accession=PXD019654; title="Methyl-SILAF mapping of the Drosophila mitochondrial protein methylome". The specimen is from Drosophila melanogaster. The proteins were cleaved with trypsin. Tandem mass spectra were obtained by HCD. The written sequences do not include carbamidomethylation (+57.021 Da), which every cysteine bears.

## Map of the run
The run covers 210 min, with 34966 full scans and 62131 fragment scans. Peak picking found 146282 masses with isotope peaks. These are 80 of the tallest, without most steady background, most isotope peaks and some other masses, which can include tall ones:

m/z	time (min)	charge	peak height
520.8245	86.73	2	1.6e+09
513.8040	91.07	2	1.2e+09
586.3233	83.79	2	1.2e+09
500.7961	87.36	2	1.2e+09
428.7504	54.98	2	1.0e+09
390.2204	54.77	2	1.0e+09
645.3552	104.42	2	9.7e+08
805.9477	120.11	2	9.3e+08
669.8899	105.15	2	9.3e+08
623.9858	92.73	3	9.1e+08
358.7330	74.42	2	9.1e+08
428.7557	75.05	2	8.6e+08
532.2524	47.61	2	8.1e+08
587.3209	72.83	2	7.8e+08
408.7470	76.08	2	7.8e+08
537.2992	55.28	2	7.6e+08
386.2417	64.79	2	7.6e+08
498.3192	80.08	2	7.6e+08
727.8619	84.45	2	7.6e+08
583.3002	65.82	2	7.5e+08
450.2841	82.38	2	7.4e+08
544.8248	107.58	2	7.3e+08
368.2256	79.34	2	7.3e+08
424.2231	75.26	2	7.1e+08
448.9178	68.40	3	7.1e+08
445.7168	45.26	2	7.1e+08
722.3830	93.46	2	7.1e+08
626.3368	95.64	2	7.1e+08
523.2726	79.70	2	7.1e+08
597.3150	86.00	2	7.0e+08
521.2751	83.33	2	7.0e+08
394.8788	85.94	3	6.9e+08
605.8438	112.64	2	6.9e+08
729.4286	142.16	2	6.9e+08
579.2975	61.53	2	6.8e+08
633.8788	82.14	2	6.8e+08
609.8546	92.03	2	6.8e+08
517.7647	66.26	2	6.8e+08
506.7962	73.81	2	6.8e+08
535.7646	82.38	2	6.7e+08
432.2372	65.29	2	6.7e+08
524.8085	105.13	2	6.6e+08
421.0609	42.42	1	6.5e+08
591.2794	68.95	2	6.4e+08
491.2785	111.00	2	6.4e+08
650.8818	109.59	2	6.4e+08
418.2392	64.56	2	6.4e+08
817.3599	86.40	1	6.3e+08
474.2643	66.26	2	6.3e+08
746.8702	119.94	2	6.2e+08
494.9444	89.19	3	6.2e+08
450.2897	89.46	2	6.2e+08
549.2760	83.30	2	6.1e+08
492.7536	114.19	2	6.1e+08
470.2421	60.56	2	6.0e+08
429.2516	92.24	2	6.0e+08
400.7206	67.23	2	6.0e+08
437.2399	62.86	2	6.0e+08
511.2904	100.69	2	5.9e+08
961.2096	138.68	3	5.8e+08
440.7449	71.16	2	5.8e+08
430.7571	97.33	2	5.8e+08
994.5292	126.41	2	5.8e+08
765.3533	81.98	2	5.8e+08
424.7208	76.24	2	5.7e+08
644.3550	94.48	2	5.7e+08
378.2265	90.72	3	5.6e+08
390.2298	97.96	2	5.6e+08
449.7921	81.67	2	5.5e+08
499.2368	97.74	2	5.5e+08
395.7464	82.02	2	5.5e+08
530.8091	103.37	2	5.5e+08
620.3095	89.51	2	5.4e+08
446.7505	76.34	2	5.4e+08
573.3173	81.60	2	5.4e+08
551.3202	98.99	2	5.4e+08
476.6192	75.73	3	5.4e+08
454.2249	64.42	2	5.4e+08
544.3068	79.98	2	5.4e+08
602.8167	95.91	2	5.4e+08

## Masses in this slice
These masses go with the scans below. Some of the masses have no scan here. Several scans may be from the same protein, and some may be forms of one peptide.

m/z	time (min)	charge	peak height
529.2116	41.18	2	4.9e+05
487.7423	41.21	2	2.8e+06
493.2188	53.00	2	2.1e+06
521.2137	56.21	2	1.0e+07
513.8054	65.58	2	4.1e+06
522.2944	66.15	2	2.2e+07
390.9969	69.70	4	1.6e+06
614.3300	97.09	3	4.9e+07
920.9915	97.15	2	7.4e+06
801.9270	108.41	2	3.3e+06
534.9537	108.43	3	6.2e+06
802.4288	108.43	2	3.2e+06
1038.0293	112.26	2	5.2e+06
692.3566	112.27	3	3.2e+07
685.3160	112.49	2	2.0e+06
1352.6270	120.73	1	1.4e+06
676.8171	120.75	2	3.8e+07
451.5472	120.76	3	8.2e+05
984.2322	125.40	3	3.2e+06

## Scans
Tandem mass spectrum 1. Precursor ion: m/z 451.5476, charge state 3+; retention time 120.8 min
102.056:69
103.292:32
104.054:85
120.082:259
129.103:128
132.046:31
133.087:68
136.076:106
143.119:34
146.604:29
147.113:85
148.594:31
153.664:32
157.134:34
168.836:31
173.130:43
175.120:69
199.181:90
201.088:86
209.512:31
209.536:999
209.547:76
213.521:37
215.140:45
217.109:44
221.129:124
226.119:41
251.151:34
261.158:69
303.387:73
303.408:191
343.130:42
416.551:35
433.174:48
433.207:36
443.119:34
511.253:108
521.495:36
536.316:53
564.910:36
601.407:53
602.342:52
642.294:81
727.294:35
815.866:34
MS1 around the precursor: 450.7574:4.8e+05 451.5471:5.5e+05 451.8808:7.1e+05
Peak labels: 104.05 immonium M, 120.08 immonium F, 129.10 y1-H2O, 136.08 immonium Y, 147.11 y1, 221.13 a2, 261.16 y2, 433.17 b4-H2O, 511.25 y4, 642.29 y5
Best hit: TFSDFLMSYNK (confidence 90%)
Protein: Mitochondrial import inner membrane translocase subunit Tim9 (Tim9a, Q9VYD7)

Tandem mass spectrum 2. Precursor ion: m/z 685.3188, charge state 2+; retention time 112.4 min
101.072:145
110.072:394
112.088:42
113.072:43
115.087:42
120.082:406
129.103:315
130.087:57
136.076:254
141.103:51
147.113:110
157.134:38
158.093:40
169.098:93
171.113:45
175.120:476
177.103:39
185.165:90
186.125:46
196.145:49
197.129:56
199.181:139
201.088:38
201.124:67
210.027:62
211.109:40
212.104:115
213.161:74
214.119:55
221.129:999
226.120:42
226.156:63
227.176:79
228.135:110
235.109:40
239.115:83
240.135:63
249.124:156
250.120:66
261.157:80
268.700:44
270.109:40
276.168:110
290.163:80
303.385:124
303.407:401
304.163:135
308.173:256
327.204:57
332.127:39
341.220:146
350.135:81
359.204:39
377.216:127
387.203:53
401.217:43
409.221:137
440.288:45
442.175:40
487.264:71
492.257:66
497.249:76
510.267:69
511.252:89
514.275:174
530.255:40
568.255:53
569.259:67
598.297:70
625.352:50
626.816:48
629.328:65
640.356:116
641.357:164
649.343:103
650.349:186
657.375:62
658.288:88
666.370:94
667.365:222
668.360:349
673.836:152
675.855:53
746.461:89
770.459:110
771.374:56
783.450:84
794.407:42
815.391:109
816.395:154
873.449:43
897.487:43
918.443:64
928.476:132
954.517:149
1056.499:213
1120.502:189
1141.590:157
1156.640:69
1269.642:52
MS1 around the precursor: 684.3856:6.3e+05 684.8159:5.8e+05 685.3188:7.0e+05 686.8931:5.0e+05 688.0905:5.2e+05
Peak labels: 120.08 immonium F, 129.10 y1-H2O, 130.09 y1-NH3, 136.08 immonium Y, 147.11 y1, 221.13 a2, 249.12 b2, 261.16 y2, 332.13 int. FSD-H2O, 350.14 int. FSD, 511.25 y4, 658.29 y5, 771.37 y6, 918.44 y7, 1056.50 y9-CH4SO, 1120.50 y9
Best hit: TFSDFLM(+15.99)SYNK as its M+1 isotope (confidence 85%)
Protein: Mitochondrial import inner membrane translocase subunit Tim9 (Tim9a, Q9VYD7)

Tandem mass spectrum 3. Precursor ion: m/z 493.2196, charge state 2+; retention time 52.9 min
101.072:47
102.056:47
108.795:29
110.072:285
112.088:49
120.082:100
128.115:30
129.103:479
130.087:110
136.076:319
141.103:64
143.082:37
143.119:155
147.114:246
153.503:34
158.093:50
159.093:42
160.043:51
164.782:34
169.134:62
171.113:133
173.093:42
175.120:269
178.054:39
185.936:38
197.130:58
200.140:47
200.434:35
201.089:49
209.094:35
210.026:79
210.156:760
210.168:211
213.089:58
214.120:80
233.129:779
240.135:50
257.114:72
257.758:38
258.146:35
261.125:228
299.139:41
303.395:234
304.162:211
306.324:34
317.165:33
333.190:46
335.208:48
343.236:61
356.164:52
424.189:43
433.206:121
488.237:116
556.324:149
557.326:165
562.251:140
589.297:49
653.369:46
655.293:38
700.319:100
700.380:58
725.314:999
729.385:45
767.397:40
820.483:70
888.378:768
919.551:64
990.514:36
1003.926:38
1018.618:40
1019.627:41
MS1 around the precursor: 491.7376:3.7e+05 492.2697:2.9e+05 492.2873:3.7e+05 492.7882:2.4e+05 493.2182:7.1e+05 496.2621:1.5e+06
Peak labels: 102.06 immonium E, 112.09 immonium R-NH3, 136.08 immonium Y, 158.09 y1-NH3, 175.12 y1, 233.13 a2, 261.13 b2, 304.16 y2, 424.19 b3, 433.21 y3, 562.25 y4, 725.31 y5, 888.38 y6
Best hit: PYYEEER (confidence 99%)
Protein: GEO10314p1 (Dmel\CG15423, Q9VQW5)

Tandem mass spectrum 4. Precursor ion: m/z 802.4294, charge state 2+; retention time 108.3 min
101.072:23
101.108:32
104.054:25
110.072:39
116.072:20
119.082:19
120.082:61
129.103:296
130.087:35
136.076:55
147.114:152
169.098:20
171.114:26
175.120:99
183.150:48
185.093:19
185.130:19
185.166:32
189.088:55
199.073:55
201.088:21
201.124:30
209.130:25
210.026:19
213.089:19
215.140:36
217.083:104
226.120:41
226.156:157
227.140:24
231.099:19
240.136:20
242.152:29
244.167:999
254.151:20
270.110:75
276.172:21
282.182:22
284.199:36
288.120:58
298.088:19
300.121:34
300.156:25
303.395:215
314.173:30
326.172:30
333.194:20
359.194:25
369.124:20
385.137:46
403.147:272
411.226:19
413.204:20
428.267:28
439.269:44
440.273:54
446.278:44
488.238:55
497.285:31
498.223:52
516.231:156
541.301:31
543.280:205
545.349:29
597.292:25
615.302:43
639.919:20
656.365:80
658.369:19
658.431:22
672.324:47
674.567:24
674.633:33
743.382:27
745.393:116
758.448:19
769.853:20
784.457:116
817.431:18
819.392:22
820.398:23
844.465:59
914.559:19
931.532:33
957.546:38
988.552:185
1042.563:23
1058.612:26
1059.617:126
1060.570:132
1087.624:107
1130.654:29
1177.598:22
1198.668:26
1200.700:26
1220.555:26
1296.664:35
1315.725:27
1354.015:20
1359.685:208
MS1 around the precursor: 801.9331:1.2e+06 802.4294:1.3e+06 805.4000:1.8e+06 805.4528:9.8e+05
Peak labels: 101.11 immonium K, 120.08 immonium F, 129.10 y1-H2O, 130.09 y1-NH3, 147.11 y1, 185.09 int. PS, 189.09 a2, 199.07 b2-H2O, 213.09 int. DP, 217.08 b2, 226.16 y2-H2O, 227.14 y2-NH3, 244.17 y2, 270.11 b3-H2O, 276.17 int. FK, 288.12 b3, 300.12 int. PSD, 300.16 int. ADL, 333.19 int. GFK, 359.19 y3, 385.14 b4-H2O, 403.15 b4, 413.20 int. LPSD, 446.28 int. GFKL, 488.24 a5, 498.22 b5-H2O, 516.23 b5, 543.28 y5, 597.29 b6-H2O, 615.30 b6, 656.37 y6, 658.37 y12++, 672.32 b7, 784.46 y7, 819.39 b8, 820.40 b8 M+1, 931.53 y8, 988.55 y9, 1042.56 b10-H2O, 1060.57 b10, 1087.62 y10, 1200.70 y11, 1315.73 y12, 1359.69 b13
Best hit: DTADLVGFKLPSDPK as its M+1 isotope (confidence 99%)
Protein: Protein FMC1 homolog (CG34117-RA, Q0IGZ9)

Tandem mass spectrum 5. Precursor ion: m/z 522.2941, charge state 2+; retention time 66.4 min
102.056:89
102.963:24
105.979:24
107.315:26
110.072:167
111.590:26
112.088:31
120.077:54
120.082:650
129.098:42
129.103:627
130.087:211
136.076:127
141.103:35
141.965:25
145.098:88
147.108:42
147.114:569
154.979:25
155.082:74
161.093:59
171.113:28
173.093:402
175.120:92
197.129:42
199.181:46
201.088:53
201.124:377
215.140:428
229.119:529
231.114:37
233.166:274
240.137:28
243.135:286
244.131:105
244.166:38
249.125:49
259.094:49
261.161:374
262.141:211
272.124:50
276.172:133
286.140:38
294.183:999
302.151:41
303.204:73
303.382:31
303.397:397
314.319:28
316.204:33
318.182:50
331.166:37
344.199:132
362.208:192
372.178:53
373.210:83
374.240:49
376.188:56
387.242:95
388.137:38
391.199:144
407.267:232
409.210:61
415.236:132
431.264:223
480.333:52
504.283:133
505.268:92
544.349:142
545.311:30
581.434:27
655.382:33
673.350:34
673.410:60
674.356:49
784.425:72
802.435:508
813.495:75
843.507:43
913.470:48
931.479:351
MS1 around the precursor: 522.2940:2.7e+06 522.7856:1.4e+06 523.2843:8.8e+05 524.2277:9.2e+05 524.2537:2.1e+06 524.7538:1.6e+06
Peak labels: no ion series assigned
Best hit: not identified

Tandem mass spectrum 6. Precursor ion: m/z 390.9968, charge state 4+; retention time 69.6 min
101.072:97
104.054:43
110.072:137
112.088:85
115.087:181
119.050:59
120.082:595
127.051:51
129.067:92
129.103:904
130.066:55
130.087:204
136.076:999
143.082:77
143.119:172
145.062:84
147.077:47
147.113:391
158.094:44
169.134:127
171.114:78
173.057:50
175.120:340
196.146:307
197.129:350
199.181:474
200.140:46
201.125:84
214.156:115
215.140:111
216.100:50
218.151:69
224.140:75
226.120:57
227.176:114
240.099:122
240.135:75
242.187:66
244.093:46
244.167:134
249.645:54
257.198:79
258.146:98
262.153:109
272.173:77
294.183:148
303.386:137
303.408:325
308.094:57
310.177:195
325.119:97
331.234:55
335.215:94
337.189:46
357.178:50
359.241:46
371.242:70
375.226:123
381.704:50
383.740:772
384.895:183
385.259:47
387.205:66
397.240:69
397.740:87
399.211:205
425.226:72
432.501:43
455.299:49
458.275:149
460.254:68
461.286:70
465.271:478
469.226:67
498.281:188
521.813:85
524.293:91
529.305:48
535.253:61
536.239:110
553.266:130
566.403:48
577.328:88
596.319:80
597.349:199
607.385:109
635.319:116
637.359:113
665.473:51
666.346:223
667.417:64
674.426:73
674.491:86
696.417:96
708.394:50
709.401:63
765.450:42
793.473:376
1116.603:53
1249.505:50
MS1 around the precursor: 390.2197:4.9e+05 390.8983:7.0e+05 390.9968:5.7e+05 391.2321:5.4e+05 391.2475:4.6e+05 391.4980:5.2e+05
Peak labels: 110.07 immonium H, 112.09 immonium R-NH3, 145.06 a2, 158.09 y1-NH3, 173.06 b2, 175.12 y1, 249.65 y4++, 258.15 a3, 262.15 y2, 397.24 y7++, 399.21 y3, 461.29 y8++, 498.28 y4, 597.35 y5, 696.42 y6, 793.47 y7
Best hit: DGLIIKKPVVVHSR (confidence 90%)
Protein: Large ribosomal subunit protein eL19 (RpL19, P36241)

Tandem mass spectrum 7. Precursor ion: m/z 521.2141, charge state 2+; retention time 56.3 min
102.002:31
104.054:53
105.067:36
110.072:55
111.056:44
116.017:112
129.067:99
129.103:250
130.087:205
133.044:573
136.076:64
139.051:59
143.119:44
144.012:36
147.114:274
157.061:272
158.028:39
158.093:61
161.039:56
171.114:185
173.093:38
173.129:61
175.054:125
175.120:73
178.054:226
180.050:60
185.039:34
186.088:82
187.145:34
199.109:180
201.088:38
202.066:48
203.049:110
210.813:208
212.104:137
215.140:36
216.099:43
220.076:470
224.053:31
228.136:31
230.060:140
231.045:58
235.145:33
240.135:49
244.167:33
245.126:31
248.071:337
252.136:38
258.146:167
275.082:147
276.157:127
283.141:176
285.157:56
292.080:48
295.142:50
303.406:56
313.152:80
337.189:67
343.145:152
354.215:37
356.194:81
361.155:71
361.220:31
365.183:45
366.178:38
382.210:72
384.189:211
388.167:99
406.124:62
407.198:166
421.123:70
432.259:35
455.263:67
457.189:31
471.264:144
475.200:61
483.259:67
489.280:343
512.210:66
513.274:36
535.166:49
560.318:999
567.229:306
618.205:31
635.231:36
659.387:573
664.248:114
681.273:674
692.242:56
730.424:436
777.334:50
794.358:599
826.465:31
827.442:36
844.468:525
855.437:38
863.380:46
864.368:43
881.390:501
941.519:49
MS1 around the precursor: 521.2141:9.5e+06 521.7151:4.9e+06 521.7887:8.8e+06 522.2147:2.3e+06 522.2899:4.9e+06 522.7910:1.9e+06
Peak labels: 104.05 immonium M, 129.10 y1-H2O, 130.09 y1-NH3, 133.04 a1, 147.11 y1, 220.08 a2, 230.06 b2-H2O, 248.07 b2, 258.15 y2-H2O, 276.16 y2, 343.15 b3-H2O, 361.16 b3, 388.17 int. LNC, 406.12 int. NCM, 407.20 y3, 421.12 int. CME, 457.19 b4-H2O, 475.20 b4, 512.21 precursor-H2O++, 535.17 int. NCME, 567.23 y4, 618.21 b5-NH3, 635.23 b5, 664.25 y5-NH3, 681.27 y5, 777.33 y6-NH3, 794.36 y6, 863.38 y7-H2O, 864.37 y7-NH3, 881.39 y7
Best hit: CSLNCMEK (confidence 99%)
Protein: Mitochondrial import inner membrane translocase subunit Tim9 (Tim9a, Q9VYD7)
Another precursor seems to contribute: TPNAVAGAVSR (2+, m/z 521.79): 175.12 y1, 199.11 b2, 313.15 b3, 361.22 y3, 384.19 b4, 432.26 y4, 483.26 b5, 489.28 y5, 560.32 y6, 659.39 y7, 730.42 y8, 844.47 y9, 941.52 y10

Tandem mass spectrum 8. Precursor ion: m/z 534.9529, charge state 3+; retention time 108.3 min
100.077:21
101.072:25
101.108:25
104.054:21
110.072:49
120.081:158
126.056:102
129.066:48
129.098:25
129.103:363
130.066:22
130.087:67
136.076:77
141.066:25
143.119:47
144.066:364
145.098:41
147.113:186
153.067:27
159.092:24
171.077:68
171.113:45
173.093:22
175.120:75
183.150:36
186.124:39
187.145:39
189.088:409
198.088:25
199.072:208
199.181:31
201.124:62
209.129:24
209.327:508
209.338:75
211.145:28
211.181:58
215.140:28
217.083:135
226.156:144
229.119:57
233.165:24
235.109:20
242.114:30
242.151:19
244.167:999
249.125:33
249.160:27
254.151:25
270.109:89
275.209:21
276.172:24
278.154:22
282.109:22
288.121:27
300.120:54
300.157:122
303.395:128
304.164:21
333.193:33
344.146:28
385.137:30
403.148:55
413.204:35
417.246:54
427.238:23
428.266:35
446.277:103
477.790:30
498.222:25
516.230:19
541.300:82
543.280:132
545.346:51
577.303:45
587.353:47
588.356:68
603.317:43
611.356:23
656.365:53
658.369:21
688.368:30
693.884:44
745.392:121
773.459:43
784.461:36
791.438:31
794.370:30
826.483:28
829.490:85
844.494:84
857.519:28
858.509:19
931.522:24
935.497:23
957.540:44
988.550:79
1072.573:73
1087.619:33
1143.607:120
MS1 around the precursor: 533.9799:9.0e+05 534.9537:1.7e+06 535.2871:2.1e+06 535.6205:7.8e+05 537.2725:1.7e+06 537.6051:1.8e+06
Peak labels: 101.11 immonium K, 120.08 immonium F, 129.10 y1-H2O, 130.09 y1-NH3, 147.11 y1, 189.09 a2, 199.07 b2-H2O, 217.08 b2, 226.16 y2-H2O, 244.17 y2, 270.11 b3-H2O, 282.11 int. PSD-H2O, 288.12 b3, 300.12 int. PSD, 300.16 int. ADL, 304.16 int. VGF, 333.19 int. GFK, 385.14 b4-H2O, 403.15 b4, 413.20 int. LPSD, 446.28 int. GFKL, 498.22 b5-H2O, 516.23 b5, 543.28 y5, 656.37 y6, 658.37 y12++, 693.88 y13++, 784.46 y7, 931.52 y8, 988.55 y9, 1087.62 y10
Best hit: DTADLVGFKLPSDPK (confidence 99%)
Protein: Protein FMC1 homolog (CG34117-RA, Q0IGZ9)

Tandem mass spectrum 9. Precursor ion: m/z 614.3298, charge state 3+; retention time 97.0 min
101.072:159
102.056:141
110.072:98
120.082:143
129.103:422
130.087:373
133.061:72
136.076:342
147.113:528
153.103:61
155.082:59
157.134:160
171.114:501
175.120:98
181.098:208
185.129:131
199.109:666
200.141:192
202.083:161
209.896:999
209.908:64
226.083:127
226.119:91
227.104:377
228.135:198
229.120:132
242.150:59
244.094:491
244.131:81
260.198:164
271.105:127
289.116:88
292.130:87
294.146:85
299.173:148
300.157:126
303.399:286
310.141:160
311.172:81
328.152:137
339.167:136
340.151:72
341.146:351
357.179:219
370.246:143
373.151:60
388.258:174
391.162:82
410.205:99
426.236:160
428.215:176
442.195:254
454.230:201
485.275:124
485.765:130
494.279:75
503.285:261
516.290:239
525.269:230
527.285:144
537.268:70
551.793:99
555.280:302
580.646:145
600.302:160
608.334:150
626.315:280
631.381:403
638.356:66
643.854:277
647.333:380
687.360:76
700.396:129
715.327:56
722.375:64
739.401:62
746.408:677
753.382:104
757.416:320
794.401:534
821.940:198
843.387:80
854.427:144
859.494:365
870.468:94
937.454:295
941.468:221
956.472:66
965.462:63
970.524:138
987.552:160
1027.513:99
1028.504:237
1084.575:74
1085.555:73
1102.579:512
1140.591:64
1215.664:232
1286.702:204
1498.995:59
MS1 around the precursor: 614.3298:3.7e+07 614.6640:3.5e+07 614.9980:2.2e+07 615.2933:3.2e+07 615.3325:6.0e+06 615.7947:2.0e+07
Peak labels: 101.07 immonium Q, 102.06 immonium E, 129.10 y1-H2O, 130.09 y1-NH3, 147.11 y1, 157.13 int. IA-CO, 171.11 a2, 181.10 b2-H2O, 185.13 int. IA, 199.11 b2, 200.14 int. NI-CO, 226.08 int. EN-H2O, 227.10 int. PE, 228.14 int. NI, 229.12 int. ID, 242.15 int. QL, 244.09 int. EN, 244.13 int. DK, 260.20 y2, 299.17 int. NIA, 300.16 a3, 310.14 b3-H2O, 328.15 b3, 339.17 int. ENI-H2O, 341.15 int. PEN, 357.18 int. ENI, 370.25 y3-H2O, 388.26 y3, 428.22 int. ENIA, 442.20 b4, 454.23 int. PENI, 485.28 y4-H2O, 485.77 y8-NH3++, 494.28 y8++, 503.29 y4, 525.27 int. PENIA, 527.29 a5, 537.27 b5-H2O, 551.79 y9++, 555.28 b5, 580.65 y15+++, 608.33 y10++, 626.32 b6, 631.38 y5, 638.36 int. PENIAI, 643.85 y11++, 700.40 y12++, 722.38 b7-NH3, 739.40 b7, 746.41 y6, 757.42 y13++, 821.94 y14++, 854.43 b8, 859.49 y7, 870.47 y15++, 965.46 b9-NH3, 970.52 y8-NH3, 987.55 y8, 1084.58 y9-H2O, 1085.56 y9-NH3, 1102.58 y9, 1215.66 y10, 1286.70 y11
Best hit: TPENIAIDQLDKDQIK (confidence 99%)
Protein: Mitochondrial import inner membrane translocase subunit Tim9 (Tim9a, Q9VYD7)
Another precursor seems to contribute: SNSFFMGANVR (2+, m/z 615.29): 175.12 y1, 202.08 b2, 289.12 b3, 516.29 y5, 647.33 y6, 794.40 y7, 941.47 y8, 1028.50 y9

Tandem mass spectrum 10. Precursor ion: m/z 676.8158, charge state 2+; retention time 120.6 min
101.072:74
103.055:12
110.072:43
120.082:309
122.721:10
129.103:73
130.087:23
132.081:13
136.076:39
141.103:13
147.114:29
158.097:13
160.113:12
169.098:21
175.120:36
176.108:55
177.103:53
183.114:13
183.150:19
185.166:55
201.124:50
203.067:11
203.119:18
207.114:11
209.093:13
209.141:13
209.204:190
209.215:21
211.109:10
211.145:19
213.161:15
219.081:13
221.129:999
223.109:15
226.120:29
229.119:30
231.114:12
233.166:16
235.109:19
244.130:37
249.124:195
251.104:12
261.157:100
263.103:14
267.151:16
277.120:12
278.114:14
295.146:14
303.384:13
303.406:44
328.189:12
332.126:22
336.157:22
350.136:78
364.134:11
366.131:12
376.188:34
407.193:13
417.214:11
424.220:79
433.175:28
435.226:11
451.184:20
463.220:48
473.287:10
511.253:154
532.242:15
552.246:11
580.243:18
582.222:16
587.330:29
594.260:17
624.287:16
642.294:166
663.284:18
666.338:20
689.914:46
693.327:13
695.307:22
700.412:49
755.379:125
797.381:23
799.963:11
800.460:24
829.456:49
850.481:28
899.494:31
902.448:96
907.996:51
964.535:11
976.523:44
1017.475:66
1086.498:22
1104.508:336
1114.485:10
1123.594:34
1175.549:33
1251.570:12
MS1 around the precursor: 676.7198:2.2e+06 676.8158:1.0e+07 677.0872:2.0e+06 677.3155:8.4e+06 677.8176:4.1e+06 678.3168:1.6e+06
Same neutral mass as scan 1, at another charge and at about the same time. The peaks in common include scan 1's y1, y2, y4 and y5.
Peak labels: 120.08 immonium F, 129.10 y1-H2O, 130.09 y1-NH3, 136.08 immonium Y, 147.11 y1, 203.07 int. SD, 207.11 int. FS-CO, 219.08 int. MS, 221.13 a2, 223.11 int. SY-CO, 231.11 b2-H2O, 235.11 int. FS, 244.13 y2-NH3, 249.12 b2, 251.10 int. SY, 261.16 y2, 263.10 int. DF, 278.11 int. YN, 332.13 int. FSD-H2O, 336.16 b3, 350.14 int. FSD, 407.19 y3-NH3, 424.22 y3, 433.18 b4-H2O, 451.18 b4, 463.22 int. SDFL, 511.25 y4, 580.24 b5-H2O, 624.29 y5-H2O, 642.29 y5, 693.33 b6-H2O, 755.38 y6, 902.45 y7, 1017.48 y8, 1086.50 y9-H2O, 1104.51 y9, 1251.57 y10
Best hit: TFSDFLMSYNK (confidence 99%)
Protein: Mitochondrial import inner membrane translocase subunit Tim9 (Tim9a, Q9VYD7)
Another precursor seems to contribute: EVFFELNGQLR (2+, m/z 676.36): 175.12 y1, 229.12 b2, 376.19 b3, 473.29 y4, 587.33 y5, 700.41 y6, 829.46 y7, 976.52 y8, 1123.59 y9

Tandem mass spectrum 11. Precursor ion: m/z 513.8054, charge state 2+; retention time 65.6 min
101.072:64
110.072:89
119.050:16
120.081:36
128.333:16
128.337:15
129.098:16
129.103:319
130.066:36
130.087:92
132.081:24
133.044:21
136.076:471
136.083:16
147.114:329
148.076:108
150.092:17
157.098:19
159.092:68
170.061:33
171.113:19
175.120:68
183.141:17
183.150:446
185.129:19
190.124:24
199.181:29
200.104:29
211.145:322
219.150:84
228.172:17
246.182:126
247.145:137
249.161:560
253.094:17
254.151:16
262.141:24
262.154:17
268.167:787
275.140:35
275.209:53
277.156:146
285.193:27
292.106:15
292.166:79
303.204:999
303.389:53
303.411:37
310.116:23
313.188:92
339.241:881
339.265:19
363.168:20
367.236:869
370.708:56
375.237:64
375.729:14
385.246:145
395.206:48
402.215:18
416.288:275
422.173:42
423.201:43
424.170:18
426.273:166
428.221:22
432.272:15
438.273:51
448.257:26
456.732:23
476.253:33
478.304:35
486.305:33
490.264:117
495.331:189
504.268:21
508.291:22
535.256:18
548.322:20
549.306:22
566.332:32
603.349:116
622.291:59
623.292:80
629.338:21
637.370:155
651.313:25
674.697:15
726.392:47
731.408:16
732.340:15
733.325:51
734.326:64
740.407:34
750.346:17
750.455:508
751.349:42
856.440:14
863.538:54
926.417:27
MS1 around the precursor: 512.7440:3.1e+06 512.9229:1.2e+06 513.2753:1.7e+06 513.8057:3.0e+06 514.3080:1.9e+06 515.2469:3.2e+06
Peak labels: 101.07 immonium Q, 129.10 y1-H2O, 130.09 y1-NH3, 136.08 immonium Y, 147.11 y1, 249.16 a2, 275.21 y2, 277.16 b2, 313.19 int. LAQ, 363.17 int. AQY, 375.73 y6++, 426.27 int. ILAQ, 432.27 y7++, 438.27 y3, 476.25 int. LAQY, 548.32 y4-H2O, 549.31 y4-NH3, 566.33 y4, 637.37 y5, 750.46 y6, 863.54 y7
Best hit: YILAQYKK (confidence 99%)
Protein: Protein FMC1 homolog (CG34117-RA, Q0IGZ9)
Another precursor seems to contribute: LGDHIDISR (2+, m/z 513.28): 171.11 b2, 175.12 y1, 262.15 y2, 375.24 y3, 423.20 b4, 490.26 y4, 603.35 y5, 651.31 b6, 740.41 y6

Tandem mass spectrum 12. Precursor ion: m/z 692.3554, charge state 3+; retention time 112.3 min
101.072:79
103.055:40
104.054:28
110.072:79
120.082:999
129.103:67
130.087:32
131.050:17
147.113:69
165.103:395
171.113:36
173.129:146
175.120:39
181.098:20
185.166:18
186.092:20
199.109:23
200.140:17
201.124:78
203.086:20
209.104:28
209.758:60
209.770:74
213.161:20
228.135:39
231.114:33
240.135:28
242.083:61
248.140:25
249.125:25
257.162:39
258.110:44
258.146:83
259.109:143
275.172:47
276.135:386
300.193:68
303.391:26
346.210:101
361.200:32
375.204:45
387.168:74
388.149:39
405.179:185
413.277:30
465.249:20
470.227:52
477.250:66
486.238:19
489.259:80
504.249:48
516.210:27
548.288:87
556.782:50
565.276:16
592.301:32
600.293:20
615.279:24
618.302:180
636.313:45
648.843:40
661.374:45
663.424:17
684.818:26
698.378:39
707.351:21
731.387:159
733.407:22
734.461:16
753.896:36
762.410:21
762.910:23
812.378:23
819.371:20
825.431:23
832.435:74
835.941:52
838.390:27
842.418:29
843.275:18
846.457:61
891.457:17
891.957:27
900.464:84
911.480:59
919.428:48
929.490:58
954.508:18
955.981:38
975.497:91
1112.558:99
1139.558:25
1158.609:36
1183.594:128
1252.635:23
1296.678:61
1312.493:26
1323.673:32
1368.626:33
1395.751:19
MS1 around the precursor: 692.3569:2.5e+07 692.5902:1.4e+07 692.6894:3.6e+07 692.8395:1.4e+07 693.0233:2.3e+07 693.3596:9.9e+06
Peak labels: 101.07 immonium Q, 104.05 immonium M, 110.07 immonium H, 120.08 immonium F, 129.10 y1-H2O, 130.09 y1-NH3, 147.11 y1, 185.17 int. VI-CO, 200.14 int. QV-CO, 203.09 int. AM, 209.10 int. AH, 213.16 int. VI, 228.14 int. QV, 248.14 a2, 257.16 y2-H2O, 258.11 int. QE, 258.15 y2-NH3, 259.11 b2-NH3, 275.17 y2, 276.14 b2, 346.21 y3, 375.20 int. FQV, 387.17 b3-H2O, 388.15 b3-NH3, 405.18 b3, 477.25 y4, 504.25 int. EFQV, 548.29 y5, 556.78 y10++, 592.30 y11++, 648.84 y12++, 661.37 y6, 698.38 y13++, 753.90 y14-NH3++, 762.41 y14++, 762.91 y14++ M+1, 835.94 y15++, 846.46 y8, 891.46 y16-H2O++, 891.96 y16-NH3++, 900.46 y16++, 975.50 y9, 1112.56 y10, 1183.59 y11, 1296.68 y12, 1395.75 y13
Best hit: FQEFQVIAHENALAMAQK (confidence 99%)
Protein: Mitochondrial import inner membrane translocase subunit Tim9 (Tim9a, Q9VYD7)

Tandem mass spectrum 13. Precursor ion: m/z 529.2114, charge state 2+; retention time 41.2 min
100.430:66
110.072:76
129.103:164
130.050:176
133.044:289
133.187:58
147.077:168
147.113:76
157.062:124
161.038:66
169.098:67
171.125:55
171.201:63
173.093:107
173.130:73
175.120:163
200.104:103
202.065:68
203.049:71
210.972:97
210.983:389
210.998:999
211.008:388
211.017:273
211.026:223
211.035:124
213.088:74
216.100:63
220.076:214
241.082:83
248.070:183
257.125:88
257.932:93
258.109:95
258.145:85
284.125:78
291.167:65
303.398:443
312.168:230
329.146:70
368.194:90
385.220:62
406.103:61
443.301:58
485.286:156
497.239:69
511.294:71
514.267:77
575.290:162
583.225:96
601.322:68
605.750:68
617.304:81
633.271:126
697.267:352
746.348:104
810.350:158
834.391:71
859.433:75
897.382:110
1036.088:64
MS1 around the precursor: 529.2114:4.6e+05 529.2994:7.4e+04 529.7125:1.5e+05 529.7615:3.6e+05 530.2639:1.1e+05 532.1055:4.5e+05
Compared with scan 7, the neutral mass is about 15.99 Da heavier. Shared peaks include that scan's b2 and y1. Shifted by that mass: scan 7's y4 to 583.23, y5 to 697.27, y6 to 810.35, y7 to 897.38.
Peak labels: 129.10 y1-H2O, 133.04 a1, 147.11 y1, 220.08 a2, 248.07 b2, 258.15 y2-H2O, 583.23 y4, 633.27 y5-CH4SO, 697.27 y5, 746.35 y6-CH4SO, 810.35 y6, 897.38 y7
Best hit: CSLNCM(+15.99)EK (confidence 99%)
Protein: Mitochondrial import inner membrane translocase subunit Tim9 (Tim9a, Q9VYD7)

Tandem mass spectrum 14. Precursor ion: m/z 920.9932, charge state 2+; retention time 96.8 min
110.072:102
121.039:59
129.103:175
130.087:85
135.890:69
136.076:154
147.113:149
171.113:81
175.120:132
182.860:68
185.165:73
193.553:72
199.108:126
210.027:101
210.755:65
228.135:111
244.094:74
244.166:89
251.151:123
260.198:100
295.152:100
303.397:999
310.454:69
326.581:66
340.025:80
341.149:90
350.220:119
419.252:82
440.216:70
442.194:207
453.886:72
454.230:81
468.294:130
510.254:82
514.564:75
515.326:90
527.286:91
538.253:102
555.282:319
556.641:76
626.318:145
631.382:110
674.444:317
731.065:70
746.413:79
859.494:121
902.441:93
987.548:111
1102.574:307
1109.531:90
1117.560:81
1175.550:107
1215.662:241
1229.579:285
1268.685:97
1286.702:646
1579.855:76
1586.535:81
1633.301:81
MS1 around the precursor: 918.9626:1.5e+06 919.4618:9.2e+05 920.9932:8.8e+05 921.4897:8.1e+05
Same neutral mass as scan 9, in a different charge state and at about the same time. The peaks in common include scan 9's y2, y5, y6, y7, y8, y9, y10 and y11.
Peak labels: 129.10 y1-H2O, 130.09 y1-NH3, 147.11 y1, 171.11 a2, 199.11 b2, 260.20 y2, 341.15 int. PEN, 442.19 b4, 454.23 int. PENI, 527.29 a5, 538.25 b5-NH3, 555.28 b5, 626.32 b6, 631.38 y5, 746.41 y6, 859.49 y7, 987.55 y8, 1102.57 y9, 1215.66 y10, 1268.69 y11-H2O, 1286.70 y11
Best hit: TPENIAIDQLDKDQIK (confidence 99%)
Protein: Mitochondrial import inner membrane translocase subunit Tim9 (Tim9a, Q9VYD7)

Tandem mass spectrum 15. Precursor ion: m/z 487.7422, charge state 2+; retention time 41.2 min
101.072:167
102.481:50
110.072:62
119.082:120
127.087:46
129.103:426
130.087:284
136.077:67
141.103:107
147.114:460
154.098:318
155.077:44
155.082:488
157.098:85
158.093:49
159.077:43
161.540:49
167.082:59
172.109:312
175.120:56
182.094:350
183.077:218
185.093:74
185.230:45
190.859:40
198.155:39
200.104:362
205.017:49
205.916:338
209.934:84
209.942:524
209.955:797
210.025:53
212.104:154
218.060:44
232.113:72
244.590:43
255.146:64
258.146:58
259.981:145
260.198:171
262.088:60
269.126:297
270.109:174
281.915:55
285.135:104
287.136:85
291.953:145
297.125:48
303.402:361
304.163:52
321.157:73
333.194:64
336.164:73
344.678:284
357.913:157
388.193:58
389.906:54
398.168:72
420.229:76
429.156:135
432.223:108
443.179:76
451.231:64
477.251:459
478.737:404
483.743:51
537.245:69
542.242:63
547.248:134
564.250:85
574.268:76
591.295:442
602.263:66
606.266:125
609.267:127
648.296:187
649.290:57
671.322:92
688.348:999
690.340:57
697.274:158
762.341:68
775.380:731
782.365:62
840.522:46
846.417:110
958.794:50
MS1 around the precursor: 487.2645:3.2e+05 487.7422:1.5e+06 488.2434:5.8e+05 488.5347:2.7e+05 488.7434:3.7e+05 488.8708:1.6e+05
Peak labels: 101.07 a1, 129.10 y1-H2O, 130.09 y1-NH3, 147.11 y1, 157.10 int. SP-CO, 159.08 int. AS, 167.08 int. SP-H2O, 172.11 a2, 182.09 b2-H2O, 183.08 b2-NH3, 185.09 int. SP, 200.10 b2, 212.10 int. PN, 218.06 int. GC, 260.20 y2, 269.13 b3-H2O, 270.11 b3-NH3, 287.14 b3, 336.16 y6-NH3++, 344.68 y6++, 388.19 y7++, 420.23 y3, 429.16 int. PNGC, 477.25 y4, 478.74 precursor-H2O++, 537.25 b6-H2O, 542.24 int. PNGCI, 574.27 y5-NH3, 591.30 y5, 671.32 y6-NH3, 688.35 y6, 697.27 b7-H2O, 775.38 y7, 846.42 y8
Best hit: QASPNGCIK (confidence 99%)
Protein: Protein FMC1 homolog (CG34117-RA, Q0IGZ9)

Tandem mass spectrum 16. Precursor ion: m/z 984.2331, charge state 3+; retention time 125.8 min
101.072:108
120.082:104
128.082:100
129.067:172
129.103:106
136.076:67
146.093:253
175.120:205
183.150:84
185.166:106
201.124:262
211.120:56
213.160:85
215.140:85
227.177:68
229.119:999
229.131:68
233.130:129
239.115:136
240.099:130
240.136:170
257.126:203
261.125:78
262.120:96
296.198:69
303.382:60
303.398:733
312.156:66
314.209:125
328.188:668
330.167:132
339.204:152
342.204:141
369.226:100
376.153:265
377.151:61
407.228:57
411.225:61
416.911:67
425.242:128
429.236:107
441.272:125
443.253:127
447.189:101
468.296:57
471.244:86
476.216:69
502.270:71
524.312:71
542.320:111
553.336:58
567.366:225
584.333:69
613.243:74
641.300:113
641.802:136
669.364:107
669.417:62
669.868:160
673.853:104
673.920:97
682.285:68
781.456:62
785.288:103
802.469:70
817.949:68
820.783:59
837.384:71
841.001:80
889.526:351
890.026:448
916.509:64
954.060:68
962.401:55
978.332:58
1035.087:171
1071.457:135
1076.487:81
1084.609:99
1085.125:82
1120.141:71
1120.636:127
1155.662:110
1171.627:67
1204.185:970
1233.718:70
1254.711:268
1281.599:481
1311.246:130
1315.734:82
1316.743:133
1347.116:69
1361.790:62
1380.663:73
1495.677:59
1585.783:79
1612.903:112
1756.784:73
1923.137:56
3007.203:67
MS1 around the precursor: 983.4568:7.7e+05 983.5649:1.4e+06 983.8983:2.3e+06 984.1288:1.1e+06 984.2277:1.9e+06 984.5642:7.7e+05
Peak labels: 101.07 immonium Q, 136.08 immonium Y, 175.12 y1, 201.12 a2, 229.12 b2, 240.14 int. PAA, 296.20 int. VVP, 314.21 int. VIT, 328.19 b3, 339.20 int. PAAV, 342.20 int. EVI, 369.23 y3, 411.23 int. DVVP, 441.27 b4, 443.25 int. EVIT, 468.30 y4, 502.27 int. PAAVY, 524.31 b5-H2O, 542.32 b5, 567.37 y5, 781.46 b8, 841.00 y15++, 889.53 y16++, 890.03 y16++ M+1, 1035.09 y18++, 1084.61 b20++, 1120.14 y20++, 1120.64 y20++ M+1, 1155.66 y21++, 1171.63 b11, 1204.19 y22++, 1233.72 y11, 1254.71 y23++, 1311.25 y24++
Best hit: VEVITPAAVYQPPPPRPIIEVDVVPPR as its M+2 isotope (confidence 98%)
Protein: GEO10314p1 (Dmel\CG15423, Q9VQW5)

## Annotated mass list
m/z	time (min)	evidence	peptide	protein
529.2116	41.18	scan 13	CSLNCM(+15.99)EK	Tim9a
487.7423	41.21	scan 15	QASPNGCIK	Protein FMC1 homolog (Q0IGZ9)
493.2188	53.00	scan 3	PYYEEER	GEO10314p1 (Q9VQW5)
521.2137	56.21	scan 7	CSLNCMEK	Tim9a
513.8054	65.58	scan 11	YILAQYKK	Protein FMC1 homolog (Q0IGZ9)
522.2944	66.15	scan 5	no label	-
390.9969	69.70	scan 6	DGLIIKKPVVVHSR	RpL19
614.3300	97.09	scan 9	TPENIAIDQLDKDQIK	Tim9a
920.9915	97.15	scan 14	TPENIAIDQLDKDQIK	Tim9a
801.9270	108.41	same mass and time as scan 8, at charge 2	DTADLVGFKLPSDPK	Protein FMC1 homolog (Q0IGZ9)
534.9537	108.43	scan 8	DTADLVGFKLPSDPK	Protein FMC1 homolog (Q0IGZ9)
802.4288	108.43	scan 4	DTADLVGFKLPSDPK as its M+1 isotope	Protein FMC1 homolog (Q0IGZ9)
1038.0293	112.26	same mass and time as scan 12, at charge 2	FQEFQVIAHENALAMAQK	Tim9a
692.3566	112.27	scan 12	FQEFQVIAHENALAMAQK	Tim9a
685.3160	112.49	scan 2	TFSDFLM(+15.99)SYNK as its M+1 isotope	Tim9a
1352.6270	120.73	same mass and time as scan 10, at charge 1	TFSDFLMSYNK	Tim9a
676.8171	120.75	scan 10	TFSDFLMSYNK	Tim9a
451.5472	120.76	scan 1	TFSDFLMSYNK	Tim9a
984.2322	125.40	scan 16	VEVITPAAVYQPPPPRPIIEVDVVPPR as its M+2 isotope	GEO10314p1 (Q9VQW5)

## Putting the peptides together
- Scans 1, 2, 7, 9, 10, 12, 13 and 14: 4 peptides of Mitochondrial import inner membrane translocase subunit Tim9 (Tim9a, Q9VYD7). These scans cover residues 4-30, 55-62 and 74-91 of its 95 residues.
- Scans 3 and 16: 2 peptides of GEO10314p1 (Dmel\CG15423, Q9VQW5). These scans cover residues 2-8 and 51-77 of its 107 residues.
- Scans 4, 8, 11 and 15: 3 peptides of Protein FMC1 homolog (CG34117-RA, Q0IGZ9). These scans cover residues 22-30, 37-44 and 93-107 of its 107 residues.